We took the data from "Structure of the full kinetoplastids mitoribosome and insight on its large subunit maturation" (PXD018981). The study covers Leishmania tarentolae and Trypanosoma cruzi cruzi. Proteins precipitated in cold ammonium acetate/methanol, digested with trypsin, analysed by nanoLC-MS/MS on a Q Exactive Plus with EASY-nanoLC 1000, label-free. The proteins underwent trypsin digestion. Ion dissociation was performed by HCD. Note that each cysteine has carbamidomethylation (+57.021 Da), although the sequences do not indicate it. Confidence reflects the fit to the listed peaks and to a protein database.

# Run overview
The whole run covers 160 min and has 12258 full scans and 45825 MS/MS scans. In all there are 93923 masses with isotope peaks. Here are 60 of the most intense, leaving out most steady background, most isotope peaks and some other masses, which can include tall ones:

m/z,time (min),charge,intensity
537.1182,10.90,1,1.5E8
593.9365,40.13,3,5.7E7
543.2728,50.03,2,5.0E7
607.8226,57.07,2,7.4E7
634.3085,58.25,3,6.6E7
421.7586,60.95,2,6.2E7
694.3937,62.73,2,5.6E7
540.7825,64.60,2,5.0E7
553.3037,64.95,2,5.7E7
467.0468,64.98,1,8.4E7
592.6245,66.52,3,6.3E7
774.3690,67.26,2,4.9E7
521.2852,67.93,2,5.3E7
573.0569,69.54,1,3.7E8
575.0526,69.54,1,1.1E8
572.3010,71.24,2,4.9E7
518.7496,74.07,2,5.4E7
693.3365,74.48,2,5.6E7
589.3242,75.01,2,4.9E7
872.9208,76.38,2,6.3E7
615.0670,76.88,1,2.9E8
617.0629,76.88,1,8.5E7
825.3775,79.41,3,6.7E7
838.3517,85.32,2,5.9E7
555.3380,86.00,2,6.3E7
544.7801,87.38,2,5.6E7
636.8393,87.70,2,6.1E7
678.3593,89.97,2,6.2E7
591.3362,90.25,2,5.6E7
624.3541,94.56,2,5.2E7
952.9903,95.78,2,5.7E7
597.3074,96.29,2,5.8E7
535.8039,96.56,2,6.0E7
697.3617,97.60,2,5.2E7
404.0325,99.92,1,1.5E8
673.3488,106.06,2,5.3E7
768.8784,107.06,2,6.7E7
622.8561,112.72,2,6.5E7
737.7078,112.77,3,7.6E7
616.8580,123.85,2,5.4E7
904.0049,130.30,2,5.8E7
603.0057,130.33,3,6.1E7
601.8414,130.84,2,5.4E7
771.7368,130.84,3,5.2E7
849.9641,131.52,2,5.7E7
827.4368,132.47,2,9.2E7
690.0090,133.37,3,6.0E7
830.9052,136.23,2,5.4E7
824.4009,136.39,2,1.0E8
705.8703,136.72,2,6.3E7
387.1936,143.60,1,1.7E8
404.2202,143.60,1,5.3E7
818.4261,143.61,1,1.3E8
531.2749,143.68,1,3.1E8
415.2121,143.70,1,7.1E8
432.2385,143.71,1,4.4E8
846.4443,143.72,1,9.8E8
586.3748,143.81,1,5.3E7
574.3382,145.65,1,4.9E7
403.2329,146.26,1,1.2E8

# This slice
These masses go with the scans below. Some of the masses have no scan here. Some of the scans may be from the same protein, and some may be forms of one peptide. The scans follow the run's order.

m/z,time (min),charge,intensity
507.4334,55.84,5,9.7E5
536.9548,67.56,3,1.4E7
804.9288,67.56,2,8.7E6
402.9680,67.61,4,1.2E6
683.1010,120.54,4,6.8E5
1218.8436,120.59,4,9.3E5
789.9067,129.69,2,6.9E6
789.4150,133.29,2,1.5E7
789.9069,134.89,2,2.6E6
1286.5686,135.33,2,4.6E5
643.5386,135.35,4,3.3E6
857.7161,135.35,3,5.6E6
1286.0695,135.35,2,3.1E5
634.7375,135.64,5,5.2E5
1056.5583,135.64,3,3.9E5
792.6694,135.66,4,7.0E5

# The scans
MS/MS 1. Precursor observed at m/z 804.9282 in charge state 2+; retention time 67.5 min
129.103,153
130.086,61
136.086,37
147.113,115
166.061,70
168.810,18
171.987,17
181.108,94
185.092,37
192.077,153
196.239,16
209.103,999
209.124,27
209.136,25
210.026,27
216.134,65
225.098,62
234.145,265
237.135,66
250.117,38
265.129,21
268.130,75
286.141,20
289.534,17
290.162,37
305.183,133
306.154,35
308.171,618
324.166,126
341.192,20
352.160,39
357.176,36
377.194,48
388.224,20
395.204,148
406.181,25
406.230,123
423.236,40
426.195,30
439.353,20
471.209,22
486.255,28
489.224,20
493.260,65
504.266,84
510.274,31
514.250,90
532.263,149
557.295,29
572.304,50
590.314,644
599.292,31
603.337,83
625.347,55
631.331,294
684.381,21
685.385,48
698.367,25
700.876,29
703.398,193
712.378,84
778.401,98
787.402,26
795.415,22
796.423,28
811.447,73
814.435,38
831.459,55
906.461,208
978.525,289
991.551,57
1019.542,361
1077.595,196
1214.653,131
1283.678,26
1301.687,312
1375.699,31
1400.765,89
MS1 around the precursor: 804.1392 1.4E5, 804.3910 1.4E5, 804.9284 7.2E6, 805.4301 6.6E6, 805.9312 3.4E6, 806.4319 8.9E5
What each peak is: 147.113 = y1 +K, 234.145 = y2 +S, 305.183 = y3 +A, 406.230 = y4 +T, 493.260 = y5 +S, 590.314 = y6 +P, 703.398 = y7 +L, 831.459 = y8 +Q, 978.525 = y9 +F, 1077.595 = y10 +V, 1214.653 = y11 +H, 1301.687 = y12 +S, 1400.765 = y13 +V, 700.876 = y13(2+), 209.103 = b2 +AH, 308.171 = b3 +V, 395.204 = b4 +S, 532.263 = b5 +H, 631.331 = b6 +V, 778.401 = b7 +F, 906.461 = b8 +Q, 1019.542 = b9 +L, 510.274 = b9(2+), 129.103 = y1-18, 130.086 = y1-17, 216.134 = y2-18, 388.224 = y4-18, 572.304 = y6-18, 685.385 = y7-18, 814.435 = y8-17, 1283.678 = y12-18, 290.162 = b3-18, 377.194 = b4-18, 514.250 = b5-18, 181.108 = a2, 504.266 = a5, 603.337 = a6, 991.551 = a9, 185.092 = internal PS, 225.098 = internal SH, 237.135 = internal HV, 268.130 = internal PST-18, 286.141 = internal PST, 306.154 = internal HVS-18, 324.166 = internal HVS, 357.176 = internal PSTA, 423.236 = internal VSHV
Likeliest peptide: AHVSHVFQLPSTASK
Match confidence: 99%
Alternatives: none in contention

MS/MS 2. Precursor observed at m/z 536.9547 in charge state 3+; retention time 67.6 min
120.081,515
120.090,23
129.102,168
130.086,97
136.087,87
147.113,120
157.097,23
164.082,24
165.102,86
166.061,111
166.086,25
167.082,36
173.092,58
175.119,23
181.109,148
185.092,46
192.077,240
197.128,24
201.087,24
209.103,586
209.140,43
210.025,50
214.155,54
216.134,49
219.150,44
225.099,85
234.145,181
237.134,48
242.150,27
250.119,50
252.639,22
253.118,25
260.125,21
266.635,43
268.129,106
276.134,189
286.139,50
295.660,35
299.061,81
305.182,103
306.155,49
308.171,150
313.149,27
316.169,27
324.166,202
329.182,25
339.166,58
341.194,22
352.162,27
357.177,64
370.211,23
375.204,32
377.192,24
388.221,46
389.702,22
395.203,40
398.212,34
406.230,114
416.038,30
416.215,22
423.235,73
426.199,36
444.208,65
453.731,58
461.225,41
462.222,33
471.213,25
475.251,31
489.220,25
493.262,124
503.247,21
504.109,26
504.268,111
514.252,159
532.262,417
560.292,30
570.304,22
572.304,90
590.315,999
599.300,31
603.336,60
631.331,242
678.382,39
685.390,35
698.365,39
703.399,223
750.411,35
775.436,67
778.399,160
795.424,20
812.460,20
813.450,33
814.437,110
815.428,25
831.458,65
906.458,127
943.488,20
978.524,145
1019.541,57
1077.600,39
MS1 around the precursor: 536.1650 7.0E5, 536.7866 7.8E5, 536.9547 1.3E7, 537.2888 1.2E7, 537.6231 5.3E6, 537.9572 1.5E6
Same neutral mass as scan 1, in a different charge state and at about the same time. Recurring here: that scan's y3, y4, y5, y6, y7, y8, y9 and y10.
What each peak is: 147.113 = y1 +K, 234.145 = y2 +S, 305.182 = y3 +A, 406.230 = y4 +T, 493.262 = y5 +S, 590.315 = y6 +P, 295.660 = y6(2+), 703.399 = y7 +L, 831.458 = y8 +Q, 978.524 = y9 +F, 1077.600 = y10 +V, 209.103 = b2 +AH, 308.171 = b3 +V, 395.203 = b4 +S, 532.262 = b5 +H, 266.635 = b5(2+), 631.331 = b6 +V, 316.169 = b6(2+), 778.399 = b7 +F, 389.702 = b7(2+), 906.458 = b8 +Q, 453.731 = b8(2+), 1019.541 = b9 +L, 129.102 = y1-18, 130.086 = y1-17, 216.134 = y2-18, 388.221 = y4-18, 475.251 = y5-18, 572.304 = y6-18, 685.390 = y7-18, 813.450 = y8-18, 814.437 = y8-17, 377.192 = b4-18, 514.252 = b5-18, 181.109 = a2, 504.268 = a5, 603.336 = a6, 157.097 = internal PS-28, 167.082 = internal PS-18, 173.092 = internal TA, 185.092 = internal PS, 209.140 = internal HV-28, 214.155 = internal QL-28, 225.099 = internal SH, 237.134 = internal HV, 242.150 = internal QL, 260.125 = internal STA, 268.129 = internal PST-18, 276.134 = internal FQ, 286.139 = internal PST, 306.155 = internal HVS-18, 324.166 = internal HVS, 357.177 = internal PSTA, 375.204 = internal VFQ, 423.235 = internal VSHV, 444.208 = internal PSTAS, 461.225 = internal HVSH, 120.081 = imm(F)
Likeliest peptide: AHVSHVFQLPSTASK
Match confidence: 99%
Alternatives: none in contention

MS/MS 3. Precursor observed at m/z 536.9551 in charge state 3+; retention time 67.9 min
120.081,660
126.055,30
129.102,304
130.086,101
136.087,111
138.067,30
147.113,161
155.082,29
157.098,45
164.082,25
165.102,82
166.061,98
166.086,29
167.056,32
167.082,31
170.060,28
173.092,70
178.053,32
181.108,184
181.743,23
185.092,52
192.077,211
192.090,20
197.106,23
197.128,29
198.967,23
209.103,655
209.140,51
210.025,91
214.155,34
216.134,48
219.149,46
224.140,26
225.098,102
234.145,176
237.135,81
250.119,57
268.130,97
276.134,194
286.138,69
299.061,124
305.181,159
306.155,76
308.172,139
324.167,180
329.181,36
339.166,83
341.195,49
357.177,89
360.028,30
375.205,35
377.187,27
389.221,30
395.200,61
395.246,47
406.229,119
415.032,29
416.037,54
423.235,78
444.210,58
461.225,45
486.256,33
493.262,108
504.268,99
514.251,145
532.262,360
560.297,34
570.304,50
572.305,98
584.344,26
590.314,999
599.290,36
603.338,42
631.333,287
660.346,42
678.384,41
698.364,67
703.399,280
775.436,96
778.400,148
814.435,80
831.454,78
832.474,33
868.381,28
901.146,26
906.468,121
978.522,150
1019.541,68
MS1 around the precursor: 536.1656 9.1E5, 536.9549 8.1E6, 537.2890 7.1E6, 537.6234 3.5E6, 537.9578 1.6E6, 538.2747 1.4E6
Same precursor as scan 2 and at about the same time. Recurring here: scan 2's y2, y3, y4, y5, y6, y7, y8 and y9.
What each peak is: 147.113 = y1 +K, 234.145 = y2 +S, 305.181 = y3 +A, 406.229 = y4 +T, 493.262 = y5 +S, 590.314 = y6 +P, 703.399 = y7 +L, 831.454 = y8 +Q, 978.522 = y9 +F, 209.103 = b2 +AH, 308.172 = b3 +V, 395.200 = b4 +S, 532.262 = b5 +H, 631.333 = b6 +V, 778.400 = b7 +F, 906.468 = b8 +Q, 1019.541 = b9 +L, 129.102 = y1-18, 130.086 = y1-17, 216.134 = y2-18, 572.305 = y6-18, 814.435 = y8-17, 514.251 = b5-18, 181.108 = a2, 504.268 = a5, 603.338 = a6, 155.082 = internal TA-18, 157.098 = internal PS-28, 167.082 = internal PS-18, 173.092 = internal TA, 185.092 = internal PS, 209.140 = internal HV-28, 225.098 = internal SH, 237.135 = internal HV, 268.130 = internal PST-18, 276.134 = internal FQ, 286.138 = internal PST, 306.155 = internal HVS-18, 324.167 = internal HVS, 357.177 = internal PSTA, 375.205 = internal VFQ, 389.221 = internal FQL, 423.235 = internal VSHV, 444.210 = internal PSTAS, 461.225 = internal HVSH, 120.081 = imm(F)
Likeliest peptide: AHVSHVFQLPSTASK
Match confidence: 99%
Alternatives: none in contention

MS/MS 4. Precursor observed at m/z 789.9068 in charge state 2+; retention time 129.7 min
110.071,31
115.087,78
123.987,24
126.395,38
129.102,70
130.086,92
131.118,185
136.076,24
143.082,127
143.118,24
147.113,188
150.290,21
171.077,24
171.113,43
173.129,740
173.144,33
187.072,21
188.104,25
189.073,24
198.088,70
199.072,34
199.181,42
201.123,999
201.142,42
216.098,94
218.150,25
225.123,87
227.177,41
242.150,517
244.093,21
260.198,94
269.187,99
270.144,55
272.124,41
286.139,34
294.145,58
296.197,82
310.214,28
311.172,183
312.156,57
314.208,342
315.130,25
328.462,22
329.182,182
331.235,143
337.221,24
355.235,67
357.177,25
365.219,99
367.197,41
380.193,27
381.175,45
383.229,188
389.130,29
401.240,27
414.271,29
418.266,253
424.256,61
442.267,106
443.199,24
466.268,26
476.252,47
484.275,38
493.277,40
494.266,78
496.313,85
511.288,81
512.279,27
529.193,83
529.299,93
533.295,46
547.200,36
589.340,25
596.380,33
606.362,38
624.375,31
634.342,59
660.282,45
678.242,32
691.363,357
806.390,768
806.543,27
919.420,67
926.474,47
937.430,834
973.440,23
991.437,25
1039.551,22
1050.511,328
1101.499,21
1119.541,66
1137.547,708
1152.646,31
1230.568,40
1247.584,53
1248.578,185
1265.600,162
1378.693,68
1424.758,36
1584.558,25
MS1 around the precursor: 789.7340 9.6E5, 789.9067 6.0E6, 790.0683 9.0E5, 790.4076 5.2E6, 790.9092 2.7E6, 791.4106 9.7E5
What each peak is: 147.113 = y1 +K, 260.198 = y2 +I, 331.235 = y3 +A, 418.266 = y4 +S, 533.295 = y5 +D, 634.342 = y6 +T, 691.363 = y7 +G, 806.390 = y8 +N[Deamidated], 937.430 = y9 +M, 1050.511 = y10 +L, 1137.547 = y11 +S, 1265.600 = y12 +Q, 1378.693 = y13 +L, 201.123 = b2 +SL, 314.208 = b3 +L, 442.267 = b4 +Q, 529.299 = b5 +S, 1248.578 = b12, 129.102 = y1-18, 130.086 = y1-17, 401.240 = y4-17, 919.420 = y9-18, 1119.541 = y11-18, 1247.584 = y12-18, 296.197 = b3-18, 424.256 = b4-18, 511.288 = b5-18, 624.375 = b6-18, 1230.568 = b12-18, 173.129 = a2, 414.271 = a4, 188.104 = internal QS-28, 198.088 = internal QS-18, 199.181 = internal LL-28, 216.098 = internal QS, 227.177 = internal LL, 242.150 = internal LQ, 311.172 = internal LQS-18, 329.182 = internal LQS, 355.235 = internal LLQ, 389.130 = internal N[Deamidated]GTD
Likeliest peptide: SLLQSLMN[Deamidated]GTDSAIK
Match confidence: 99%
Alternatives: none in contention

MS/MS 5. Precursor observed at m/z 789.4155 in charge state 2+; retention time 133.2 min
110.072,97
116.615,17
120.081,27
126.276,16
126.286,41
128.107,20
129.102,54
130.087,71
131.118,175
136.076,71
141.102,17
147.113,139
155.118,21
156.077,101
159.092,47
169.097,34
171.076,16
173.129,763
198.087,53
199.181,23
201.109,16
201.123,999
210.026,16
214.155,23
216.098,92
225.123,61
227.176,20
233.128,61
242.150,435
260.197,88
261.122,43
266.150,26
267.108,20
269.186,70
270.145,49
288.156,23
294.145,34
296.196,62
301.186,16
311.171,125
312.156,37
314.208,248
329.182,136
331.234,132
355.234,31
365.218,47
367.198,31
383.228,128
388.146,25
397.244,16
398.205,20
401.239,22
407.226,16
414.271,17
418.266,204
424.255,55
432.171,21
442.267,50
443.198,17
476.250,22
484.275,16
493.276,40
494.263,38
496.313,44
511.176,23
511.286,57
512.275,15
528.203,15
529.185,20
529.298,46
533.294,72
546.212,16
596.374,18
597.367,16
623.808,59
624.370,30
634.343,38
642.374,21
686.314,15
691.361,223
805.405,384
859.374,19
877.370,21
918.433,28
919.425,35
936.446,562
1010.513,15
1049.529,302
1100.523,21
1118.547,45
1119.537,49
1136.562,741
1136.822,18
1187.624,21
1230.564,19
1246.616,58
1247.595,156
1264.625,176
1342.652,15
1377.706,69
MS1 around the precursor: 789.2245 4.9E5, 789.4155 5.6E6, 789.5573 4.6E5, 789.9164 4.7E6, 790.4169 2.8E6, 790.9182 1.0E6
Relative to scan 4, this peptide measures about 0.98 Da lighter. Recurring here: scan 4's b5, y1, y2, y3, y4, y5, y6 and y7. Moved by the same mass: that scan's b12 to 1247.595, y8 to 805.405, y9 to 936.446, y10 to 1049.529, y11 to 1136.562.
What each peak is: 147.113 = y1 +K, 260.197 = y2 +I, 331.234 = y3 +A, 418.266 = y4 +S, 533.294 = y5 +D, 634.343 = y6 +T, 691.361 = y7 +G, 805.405 = y8 +N, 936.446 = y9 +M, 1049.529 = y10 +L, 1136.562 = y11 +S, 1264.625 = y12 +Q, 1377.706 = y13 +L, 201.123 = b2 +SL, 314.208 = b3 +L, 442.267 = b4 +Q, 529.298 = b5 +S, 1247.595 = b12, 129.102 = y1-18, 130.087 = y1-17, 401.239 = y4-17, 918.433 = y9-18, 919.425 = y9-17, 1118.547 = y11-18, 1119.537 = y11-17, 1246.616 = y12-18, 623.808 = y12-18(2+), 296.196 = b3-18, 424.255 = b4-18, 511.286 = b5-18, 512.275 = b5-17, 624.370 = b6-18, 1230.564 = b12-17, 173.129 = a2, 414.271 = a4, 198.087 = internal QS-18, 199.181 = internal LL-28, 214.155 = internal LQ-28, 216.098 = internal QS, 227.176 = internal LL, 242.150 = internal LQ, 311.171 = internal LQS-18, 329.182 = internal LQS, 355.234 = internal LLQ, 388.146 = internal NGTD
Likeliest peptide: SLLQSLMNGTDSAIK
Match confidence: 99%
Alternatives: none in contention

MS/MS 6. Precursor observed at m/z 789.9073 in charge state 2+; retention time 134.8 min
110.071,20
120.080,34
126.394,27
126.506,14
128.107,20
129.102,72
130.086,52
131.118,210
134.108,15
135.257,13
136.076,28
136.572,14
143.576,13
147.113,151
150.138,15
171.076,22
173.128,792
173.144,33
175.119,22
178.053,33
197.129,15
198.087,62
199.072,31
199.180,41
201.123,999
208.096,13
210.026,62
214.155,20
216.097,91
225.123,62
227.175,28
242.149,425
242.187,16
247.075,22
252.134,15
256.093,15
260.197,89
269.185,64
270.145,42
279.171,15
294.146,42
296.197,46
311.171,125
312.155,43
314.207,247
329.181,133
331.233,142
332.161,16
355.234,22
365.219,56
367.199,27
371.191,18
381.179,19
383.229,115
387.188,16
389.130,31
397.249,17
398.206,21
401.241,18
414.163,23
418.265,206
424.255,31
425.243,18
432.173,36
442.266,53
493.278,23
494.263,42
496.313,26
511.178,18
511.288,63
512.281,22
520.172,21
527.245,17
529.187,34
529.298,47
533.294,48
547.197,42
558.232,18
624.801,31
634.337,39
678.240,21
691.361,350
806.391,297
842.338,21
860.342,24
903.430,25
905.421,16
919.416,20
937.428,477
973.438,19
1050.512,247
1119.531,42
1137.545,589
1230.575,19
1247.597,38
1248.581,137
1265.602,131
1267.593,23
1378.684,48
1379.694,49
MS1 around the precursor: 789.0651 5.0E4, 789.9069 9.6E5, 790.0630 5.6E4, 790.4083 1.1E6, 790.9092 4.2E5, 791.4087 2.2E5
The same precursor as scan 4, but 5 min later. Shared peaks include that scan's y6, y7, y8, y9, y10, y11, y12 and y13.
What each peak is: 147.113 = y1 +K, 260.197 = y2 +I, 331.233 = y3 +A, 418.265 = y4 +S, 533.294 = y5 +D, 634.337 = y6 +T, 691.361 = y7 +G, 806.391 = y8 +N[Deamidated], 937.428 = y9 +M, 1050.512 = y10 +L, 1137.545 = y11 +S, 1265.602 = y12 +Q, 1378.684 = y13 +L, 201.123 = b2 +SL, 314.207 = b3 +L, 442.266 = b4 +Q, 529.298 = b5 +S, 1248.581 = b12, 129.102 = y1-18, 130.086 = y1-17, 242.187 = y2-18, 401.241 = y4-17, 919.416 = y9-18, 1119.531 = y11-18, 1247.597 = y12-18, 296.197 = b3-18, 424.255 = b4-18, 425.243 = b4-17, 511.288 = b5-18, 1230.575 = b12-18, 173.128 = a2, 198.087 = internal QS-18, 199.180 = internal LL-28, 214.155 = internal LQ-28, 216.097 = internal QS, 227.175 = internal LL, 242.149 = internal LQ, 247.075 = internal MN[Deamidated], 311.171 = internal LQS-18, 329.181 = internal LQS, 332.161 = internal SLM, 355.234 = internal LLQ, 387.188 = internal DSAI, 389.130 = internal N[Deamidated]GTD, 1379.694 = y13 isotope
Likeliest peptide: SLLQSLMN[Deamidated]GTDSAIK
Match confidence: 99%
Alternatives: none in contention

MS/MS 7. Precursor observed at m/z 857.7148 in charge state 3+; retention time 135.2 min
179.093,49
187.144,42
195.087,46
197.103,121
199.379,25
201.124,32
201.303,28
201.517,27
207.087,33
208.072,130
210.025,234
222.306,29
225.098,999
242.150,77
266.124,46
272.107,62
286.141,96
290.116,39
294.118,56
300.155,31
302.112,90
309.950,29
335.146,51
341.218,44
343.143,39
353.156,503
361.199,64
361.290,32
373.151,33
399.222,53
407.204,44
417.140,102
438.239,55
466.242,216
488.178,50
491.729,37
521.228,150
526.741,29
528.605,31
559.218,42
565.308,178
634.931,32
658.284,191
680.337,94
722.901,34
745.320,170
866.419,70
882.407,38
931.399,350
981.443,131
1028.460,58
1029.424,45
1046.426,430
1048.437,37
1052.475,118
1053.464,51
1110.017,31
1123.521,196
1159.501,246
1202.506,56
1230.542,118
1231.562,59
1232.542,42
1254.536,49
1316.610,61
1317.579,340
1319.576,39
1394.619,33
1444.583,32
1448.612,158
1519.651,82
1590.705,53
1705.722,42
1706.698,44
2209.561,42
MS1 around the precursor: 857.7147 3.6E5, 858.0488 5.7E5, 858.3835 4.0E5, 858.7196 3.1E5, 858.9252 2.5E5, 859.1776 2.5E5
What each peak is: 361.199 = y2 +WR, 521.228 = y3 +C, 658.284 = y4 +H, 745.320 = y5 +S, 931.399 = y6 +W, 1046.426 = y7 +D, 1159.501 = y8 +I, 1230.542 = y9 +A, 1317.579 = y10 +S, 1448.612 = y11 +M, 1519.651 = y12 +A, 1590.705 = y13 +A, 1705.722 = y14 +D, 1053.464 = y17(2+) +VDW, 225.098 = b2 +SH, 353.156 = b3 +Q, 466.242 = b4 +L, 565.308 = b5 +V, 680.337 = b6 +D, 866.419 = b7 +W, 981.443 = b8 +D, 1052.475 = b9 +A, 526.741 = b9(2+), 1123.521 = b10 +A, 207.087 = b2-18, 335.146 = b3-18, 1394.619 = b13-18, 197.103 = a2, 242.150 = internal QL, 266.124 = internal HQ, 272.107 = internal AMS-18, 290.116 = internal AMS, 300.155 = internal AID, 302.112 = internal DW, 341.218 = internal QLV, 373.151 = internal WDA, 417.140 = internal DWD, 488.178 = internal DWDA
Likeliest peptide: SHQLVDWDAAMSAIDWSHCWR
Match confidence: 99%
Alternatives: none in contention

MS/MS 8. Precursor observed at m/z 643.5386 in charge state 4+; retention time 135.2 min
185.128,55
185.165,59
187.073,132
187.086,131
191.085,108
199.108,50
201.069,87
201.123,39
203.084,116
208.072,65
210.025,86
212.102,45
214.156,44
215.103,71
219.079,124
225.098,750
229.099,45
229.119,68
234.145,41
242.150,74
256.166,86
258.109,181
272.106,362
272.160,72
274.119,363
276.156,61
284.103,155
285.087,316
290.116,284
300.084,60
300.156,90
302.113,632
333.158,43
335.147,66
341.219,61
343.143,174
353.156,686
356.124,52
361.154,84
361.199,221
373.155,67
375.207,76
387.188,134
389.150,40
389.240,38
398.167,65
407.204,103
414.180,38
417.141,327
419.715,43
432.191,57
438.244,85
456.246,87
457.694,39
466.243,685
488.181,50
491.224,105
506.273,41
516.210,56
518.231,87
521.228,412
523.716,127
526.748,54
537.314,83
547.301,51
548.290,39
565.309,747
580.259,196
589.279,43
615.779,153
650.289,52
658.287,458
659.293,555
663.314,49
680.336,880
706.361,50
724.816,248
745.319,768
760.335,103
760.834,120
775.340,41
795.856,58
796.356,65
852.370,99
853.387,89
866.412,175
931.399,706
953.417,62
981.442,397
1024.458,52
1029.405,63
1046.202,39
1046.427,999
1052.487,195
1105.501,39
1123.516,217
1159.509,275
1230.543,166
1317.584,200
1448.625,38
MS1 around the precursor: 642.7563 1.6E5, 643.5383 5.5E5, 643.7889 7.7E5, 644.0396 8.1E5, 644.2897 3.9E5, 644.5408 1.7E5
Same neutral mass as scan 7, at another charge and at about the same time. The peaks in common include scan 7's y4, y5, y6, y7, y8, y9, y10 and y11.
What each peak is: 361.199 = y2 +WR, 521.228 = y3 +C, 658.287 = y4 +H, 745.319 = y5 +S, 931.399 = y6 +W, 1046.427 = y7 +D, 523.716 = y7(2+), 1159.509 = y8 +I, 580.259 = y8(2+), 1230.543 = y9 +A, 615.779 = y9(2+), 1317.584 = y10 +S, 659.293 = y10(2+), 1448.625 = y11 +M, 724.816 = y11(2+), 760.335 = y12(2+) +A, 795.856 = y13(2+) +A, 225.098 = b2 +SH, 353.156 = b3 +Q, 466.243 = b4 +L, 565.309 = b5 +V, 680.336 = b6 +D, 866.412 = b7 +W, 981.442 = b8 +D, 491.224 = b8(2+), 1052.487 = b9 +A, 526.748 = b9(2+), 1123.516 = b10 +A, 457.694 = y6-17(2+), 1029.405 = y7-17, 650.289 = y10-18(2+), 335.147 = b3-18, 547.301 = b5-18, 663.314 = b6-17, 518.231 = b9-17(2+), 1105.501 = b10-18, 438.244 = a4, 537.314 = a5, 185.128 = internal AI, 187.073 = internal DA, 191.085 = internal MS-28, 201.069 = internal MS-18, 201.123 = internal ID-28, 203.084 = internal AM, 214.156 = internal QL-28, 215.103 = internal VD, 219.079 = internal MS, 229.119 = internal ID, 242.150 = internal QL, 258.109 = internal DAA, 272.106 = internal AMS-18, 272.160 = internal SAI, 274.119 = internal WS, 290.116 = internal AMS, 300.156 = internal AID, 302.113 = internal DW, 341.219 = internal QLV, 361.154 = internal AAMS, 387.188 = internal SAID, 389.150 = internal DAAM, 417.141 = internal DWD, 456.246 = internal QLVD, 488.181 = internal DWDA, 516.210 = internal VDWD, 760.834 = y12(2+) isotope, 796.356 = y13(2+) isotope
Likeliest peptide: SHQLVDWDAAMSAIDWSHCWR
Match confidence: 99%
Alternatives: none in contention

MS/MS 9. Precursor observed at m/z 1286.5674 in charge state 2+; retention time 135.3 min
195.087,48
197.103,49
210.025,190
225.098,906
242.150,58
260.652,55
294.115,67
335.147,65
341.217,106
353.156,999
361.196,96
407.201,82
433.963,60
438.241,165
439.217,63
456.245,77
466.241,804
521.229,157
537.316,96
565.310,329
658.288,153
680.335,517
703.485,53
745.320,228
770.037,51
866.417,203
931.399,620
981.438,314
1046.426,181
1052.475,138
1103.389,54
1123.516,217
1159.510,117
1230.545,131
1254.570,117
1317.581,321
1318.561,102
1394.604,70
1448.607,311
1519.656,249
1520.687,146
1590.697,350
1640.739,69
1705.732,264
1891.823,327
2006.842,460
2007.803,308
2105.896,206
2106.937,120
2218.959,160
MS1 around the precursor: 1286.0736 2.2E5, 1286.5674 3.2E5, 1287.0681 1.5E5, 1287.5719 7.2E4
What each peak is: 361.196 = y2 +WR, 521.229 = y3 +C, 658.288 = y4 +H, 745.320 = y5 +S, 931.399 = y6 +W, 1046.426 = y7 +D, 1159.510 = y8 +I, 1230.545 = y9 +A, 1317.581 = y10 +S, 1519.656 = y12 +AM, 1590.697 = y13 +A, 1705.732 = y14 +D, 2006.842 = y16 +DW, 2105.896 = y17 +V, 225.098 = b2 +SH, 353.156 = b3 +Q, 466.241 = b4 +L, 565.310 = b5 +V, 680.335 = b6 +D, 866.417 = b7 +W, 981.438 = b8 +D, 1052.475 = b9 +A, 1123.516 = b10 +A, 1640.739 = b15, 335.147 = b3-18, 1394.604 = b13-18, 197.103 = a2, 537.316 = a5, 242.150 = internal QL, 341.217 = internal QLV, 456.245 = internal QLVD
Likeliest peptide: SHQLVDWDAAMSAIDWSHCWR as its M+1 isotope
Match confidence: 99%
Alternatives: none in contention

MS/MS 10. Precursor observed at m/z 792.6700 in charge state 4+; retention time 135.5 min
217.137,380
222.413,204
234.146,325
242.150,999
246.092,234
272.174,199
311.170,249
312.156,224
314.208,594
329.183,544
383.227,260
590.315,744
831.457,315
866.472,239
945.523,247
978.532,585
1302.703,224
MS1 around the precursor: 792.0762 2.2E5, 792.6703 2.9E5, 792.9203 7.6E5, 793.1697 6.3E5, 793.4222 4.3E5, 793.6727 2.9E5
Compared with scan 3, this peptide measures about 1558.81 Da heavier. Shared peaks include that scan's y2, y6, y8 and y9.
What each peak is: 234.146 = y2 +SK, 590.315 = y6, 831.457 = y8 +QL, 978.532 = y9 +F, 314.208 = b3 +SLL, 311.170 = internal LQS-18, 329.183 = internal LQS
Likeliest peptide: SLLQSLMNGTDSAIKAHVSHVFQLPSTASK
Match confidence: 60%
Alternatives: none in contention

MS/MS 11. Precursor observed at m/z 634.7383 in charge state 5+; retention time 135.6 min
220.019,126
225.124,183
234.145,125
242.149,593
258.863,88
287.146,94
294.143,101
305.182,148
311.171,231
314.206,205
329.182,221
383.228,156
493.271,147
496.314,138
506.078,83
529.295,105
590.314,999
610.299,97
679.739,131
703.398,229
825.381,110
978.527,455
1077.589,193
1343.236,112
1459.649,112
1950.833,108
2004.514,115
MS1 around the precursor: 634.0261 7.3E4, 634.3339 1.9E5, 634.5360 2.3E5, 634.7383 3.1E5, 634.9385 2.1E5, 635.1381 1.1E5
What each peak is: 234.145 = y2 +SK, 305.182 = y3 +A, 590.314 = y6 +PST, 703.398 = y7 +L, 978.527 = y9 +FQ, 1077.589 = y10 +V, 314.206 = b3 +SLL, 529.295 = b5 +QS, 287.146 = y6-17(2+), 242.149 = internal LQ, 311.171 = internal LQS-18, 329.182 = internal LQS
Likeliest peptide: SLLQSLMNGTDSAIKAHVSHVFQLPSTASK as its M+2 isotope
Match confidence: 85%
Alternatives: none in contention

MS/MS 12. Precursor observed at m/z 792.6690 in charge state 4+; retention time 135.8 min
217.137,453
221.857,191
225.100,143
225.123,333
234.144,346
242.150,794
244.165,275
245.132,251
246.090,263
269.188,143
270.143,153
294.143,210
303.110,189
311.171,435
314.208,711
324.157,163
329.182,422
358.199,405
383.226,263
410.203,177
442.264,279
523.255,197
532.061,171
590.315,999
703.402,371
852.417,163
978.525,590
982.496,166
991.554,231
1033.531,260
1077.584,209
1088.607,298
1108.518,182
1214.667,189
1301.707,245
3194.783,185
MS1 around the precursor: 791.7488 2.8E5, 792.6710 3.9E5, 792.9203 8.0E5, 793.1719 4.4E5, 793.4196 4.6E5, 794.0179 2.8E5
Compared with scan 3, the neutral mass is about 1558.80 Da heavier. Shared peaks include that scan's y2, y6, y7 and y9.
What each peak is: 234.144 = y2 +SK, 590.315 = y6, 703.402 = y7 +L, 978.525 = y9 +FQ, 1077.584 = y10 +V, 1214.667 = y11 +H, 1301.707 = y12 +S, 314.208 = b3 +SLL, 442.264 = b4 +Q, 303.110 = internal MNG, 311.171 = internal LQS-18, 329.182 = internal LQS
Likeliest peptide: SLLQSLMNGTDSAIKAHVSHVFQLPSTASK
Match confidence: 90%
Alternatives: none in contention

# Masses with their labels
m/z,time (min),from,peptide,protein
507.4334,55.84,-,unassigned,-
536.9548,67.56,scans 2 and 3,AHVSHVFQLPSTASK,Uncharacterized protein (A0A640KK59)
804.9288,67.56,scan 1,AHVSHVFQLPSTASK,Uncharacterized protein (A0A640KK59)
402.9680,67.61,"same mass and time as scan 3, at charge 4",AHVSHVFQLPSTASK,Uncharacterized protein (A0A640KK59)
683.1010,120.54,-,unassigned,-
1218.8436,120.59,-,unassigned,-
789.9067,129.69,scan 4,SLLQSLMN[Deamidated]GTDSAIK,Uncharacterized protein (A0A640KK59)
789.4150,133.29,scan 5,SLLQSLMNGTDSAIK,Uncharacterized protein (A0A640KK59)
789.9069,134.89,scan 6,SLLQSLMN[Deamidated]GTDSAIK,Uncharacterized protein (A0A640KK59)
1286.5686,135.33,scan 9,SHQLVDWDAAMSAIDWSHCWR as its M+1 isotope,Uncharacterized protein (A0A640KK59)
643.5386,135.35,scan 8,SHQLVDWDAAMSAIDWSHCWR,Uncharacterized protein (A0A640KK59)
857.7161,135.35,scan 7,SHQLVDWDAAMSAIDWSHCWR,Uncharacterized protein (A0A640KK59)
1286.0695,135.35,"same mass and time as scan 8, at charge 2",SHQLVDWDAAMSAIDWSHCWR,Uncharacterized protein (A0A640KK59)
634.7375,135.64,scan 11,SLLQSLMNGTDSAIKAHVSHVFQLPSTASK as its M+2 isotope,Uncharacterized protein (A0A640KK59)
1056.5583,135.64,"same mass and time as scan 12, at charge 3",SLLQSLMNGTDSAIKAHVSHVFQLPSTASK,Uncharacterized protein (A0A640KK59)
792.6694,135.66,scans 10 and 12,SLLQSLMNGTDSAIKAHVSHVFQLPSTASK,Uncharacterized protein (A0A640KK59)

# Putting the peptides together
- Scans 1, 2, 3, 4, 5, 6, 7, 8, 9, 11 and 12: 4 peptides of Uncharacterized protein (LtaPh_2706400, A0A640KK59). These scans cover residues 447-497 of its 891 residues. Scan 10 may belong here too.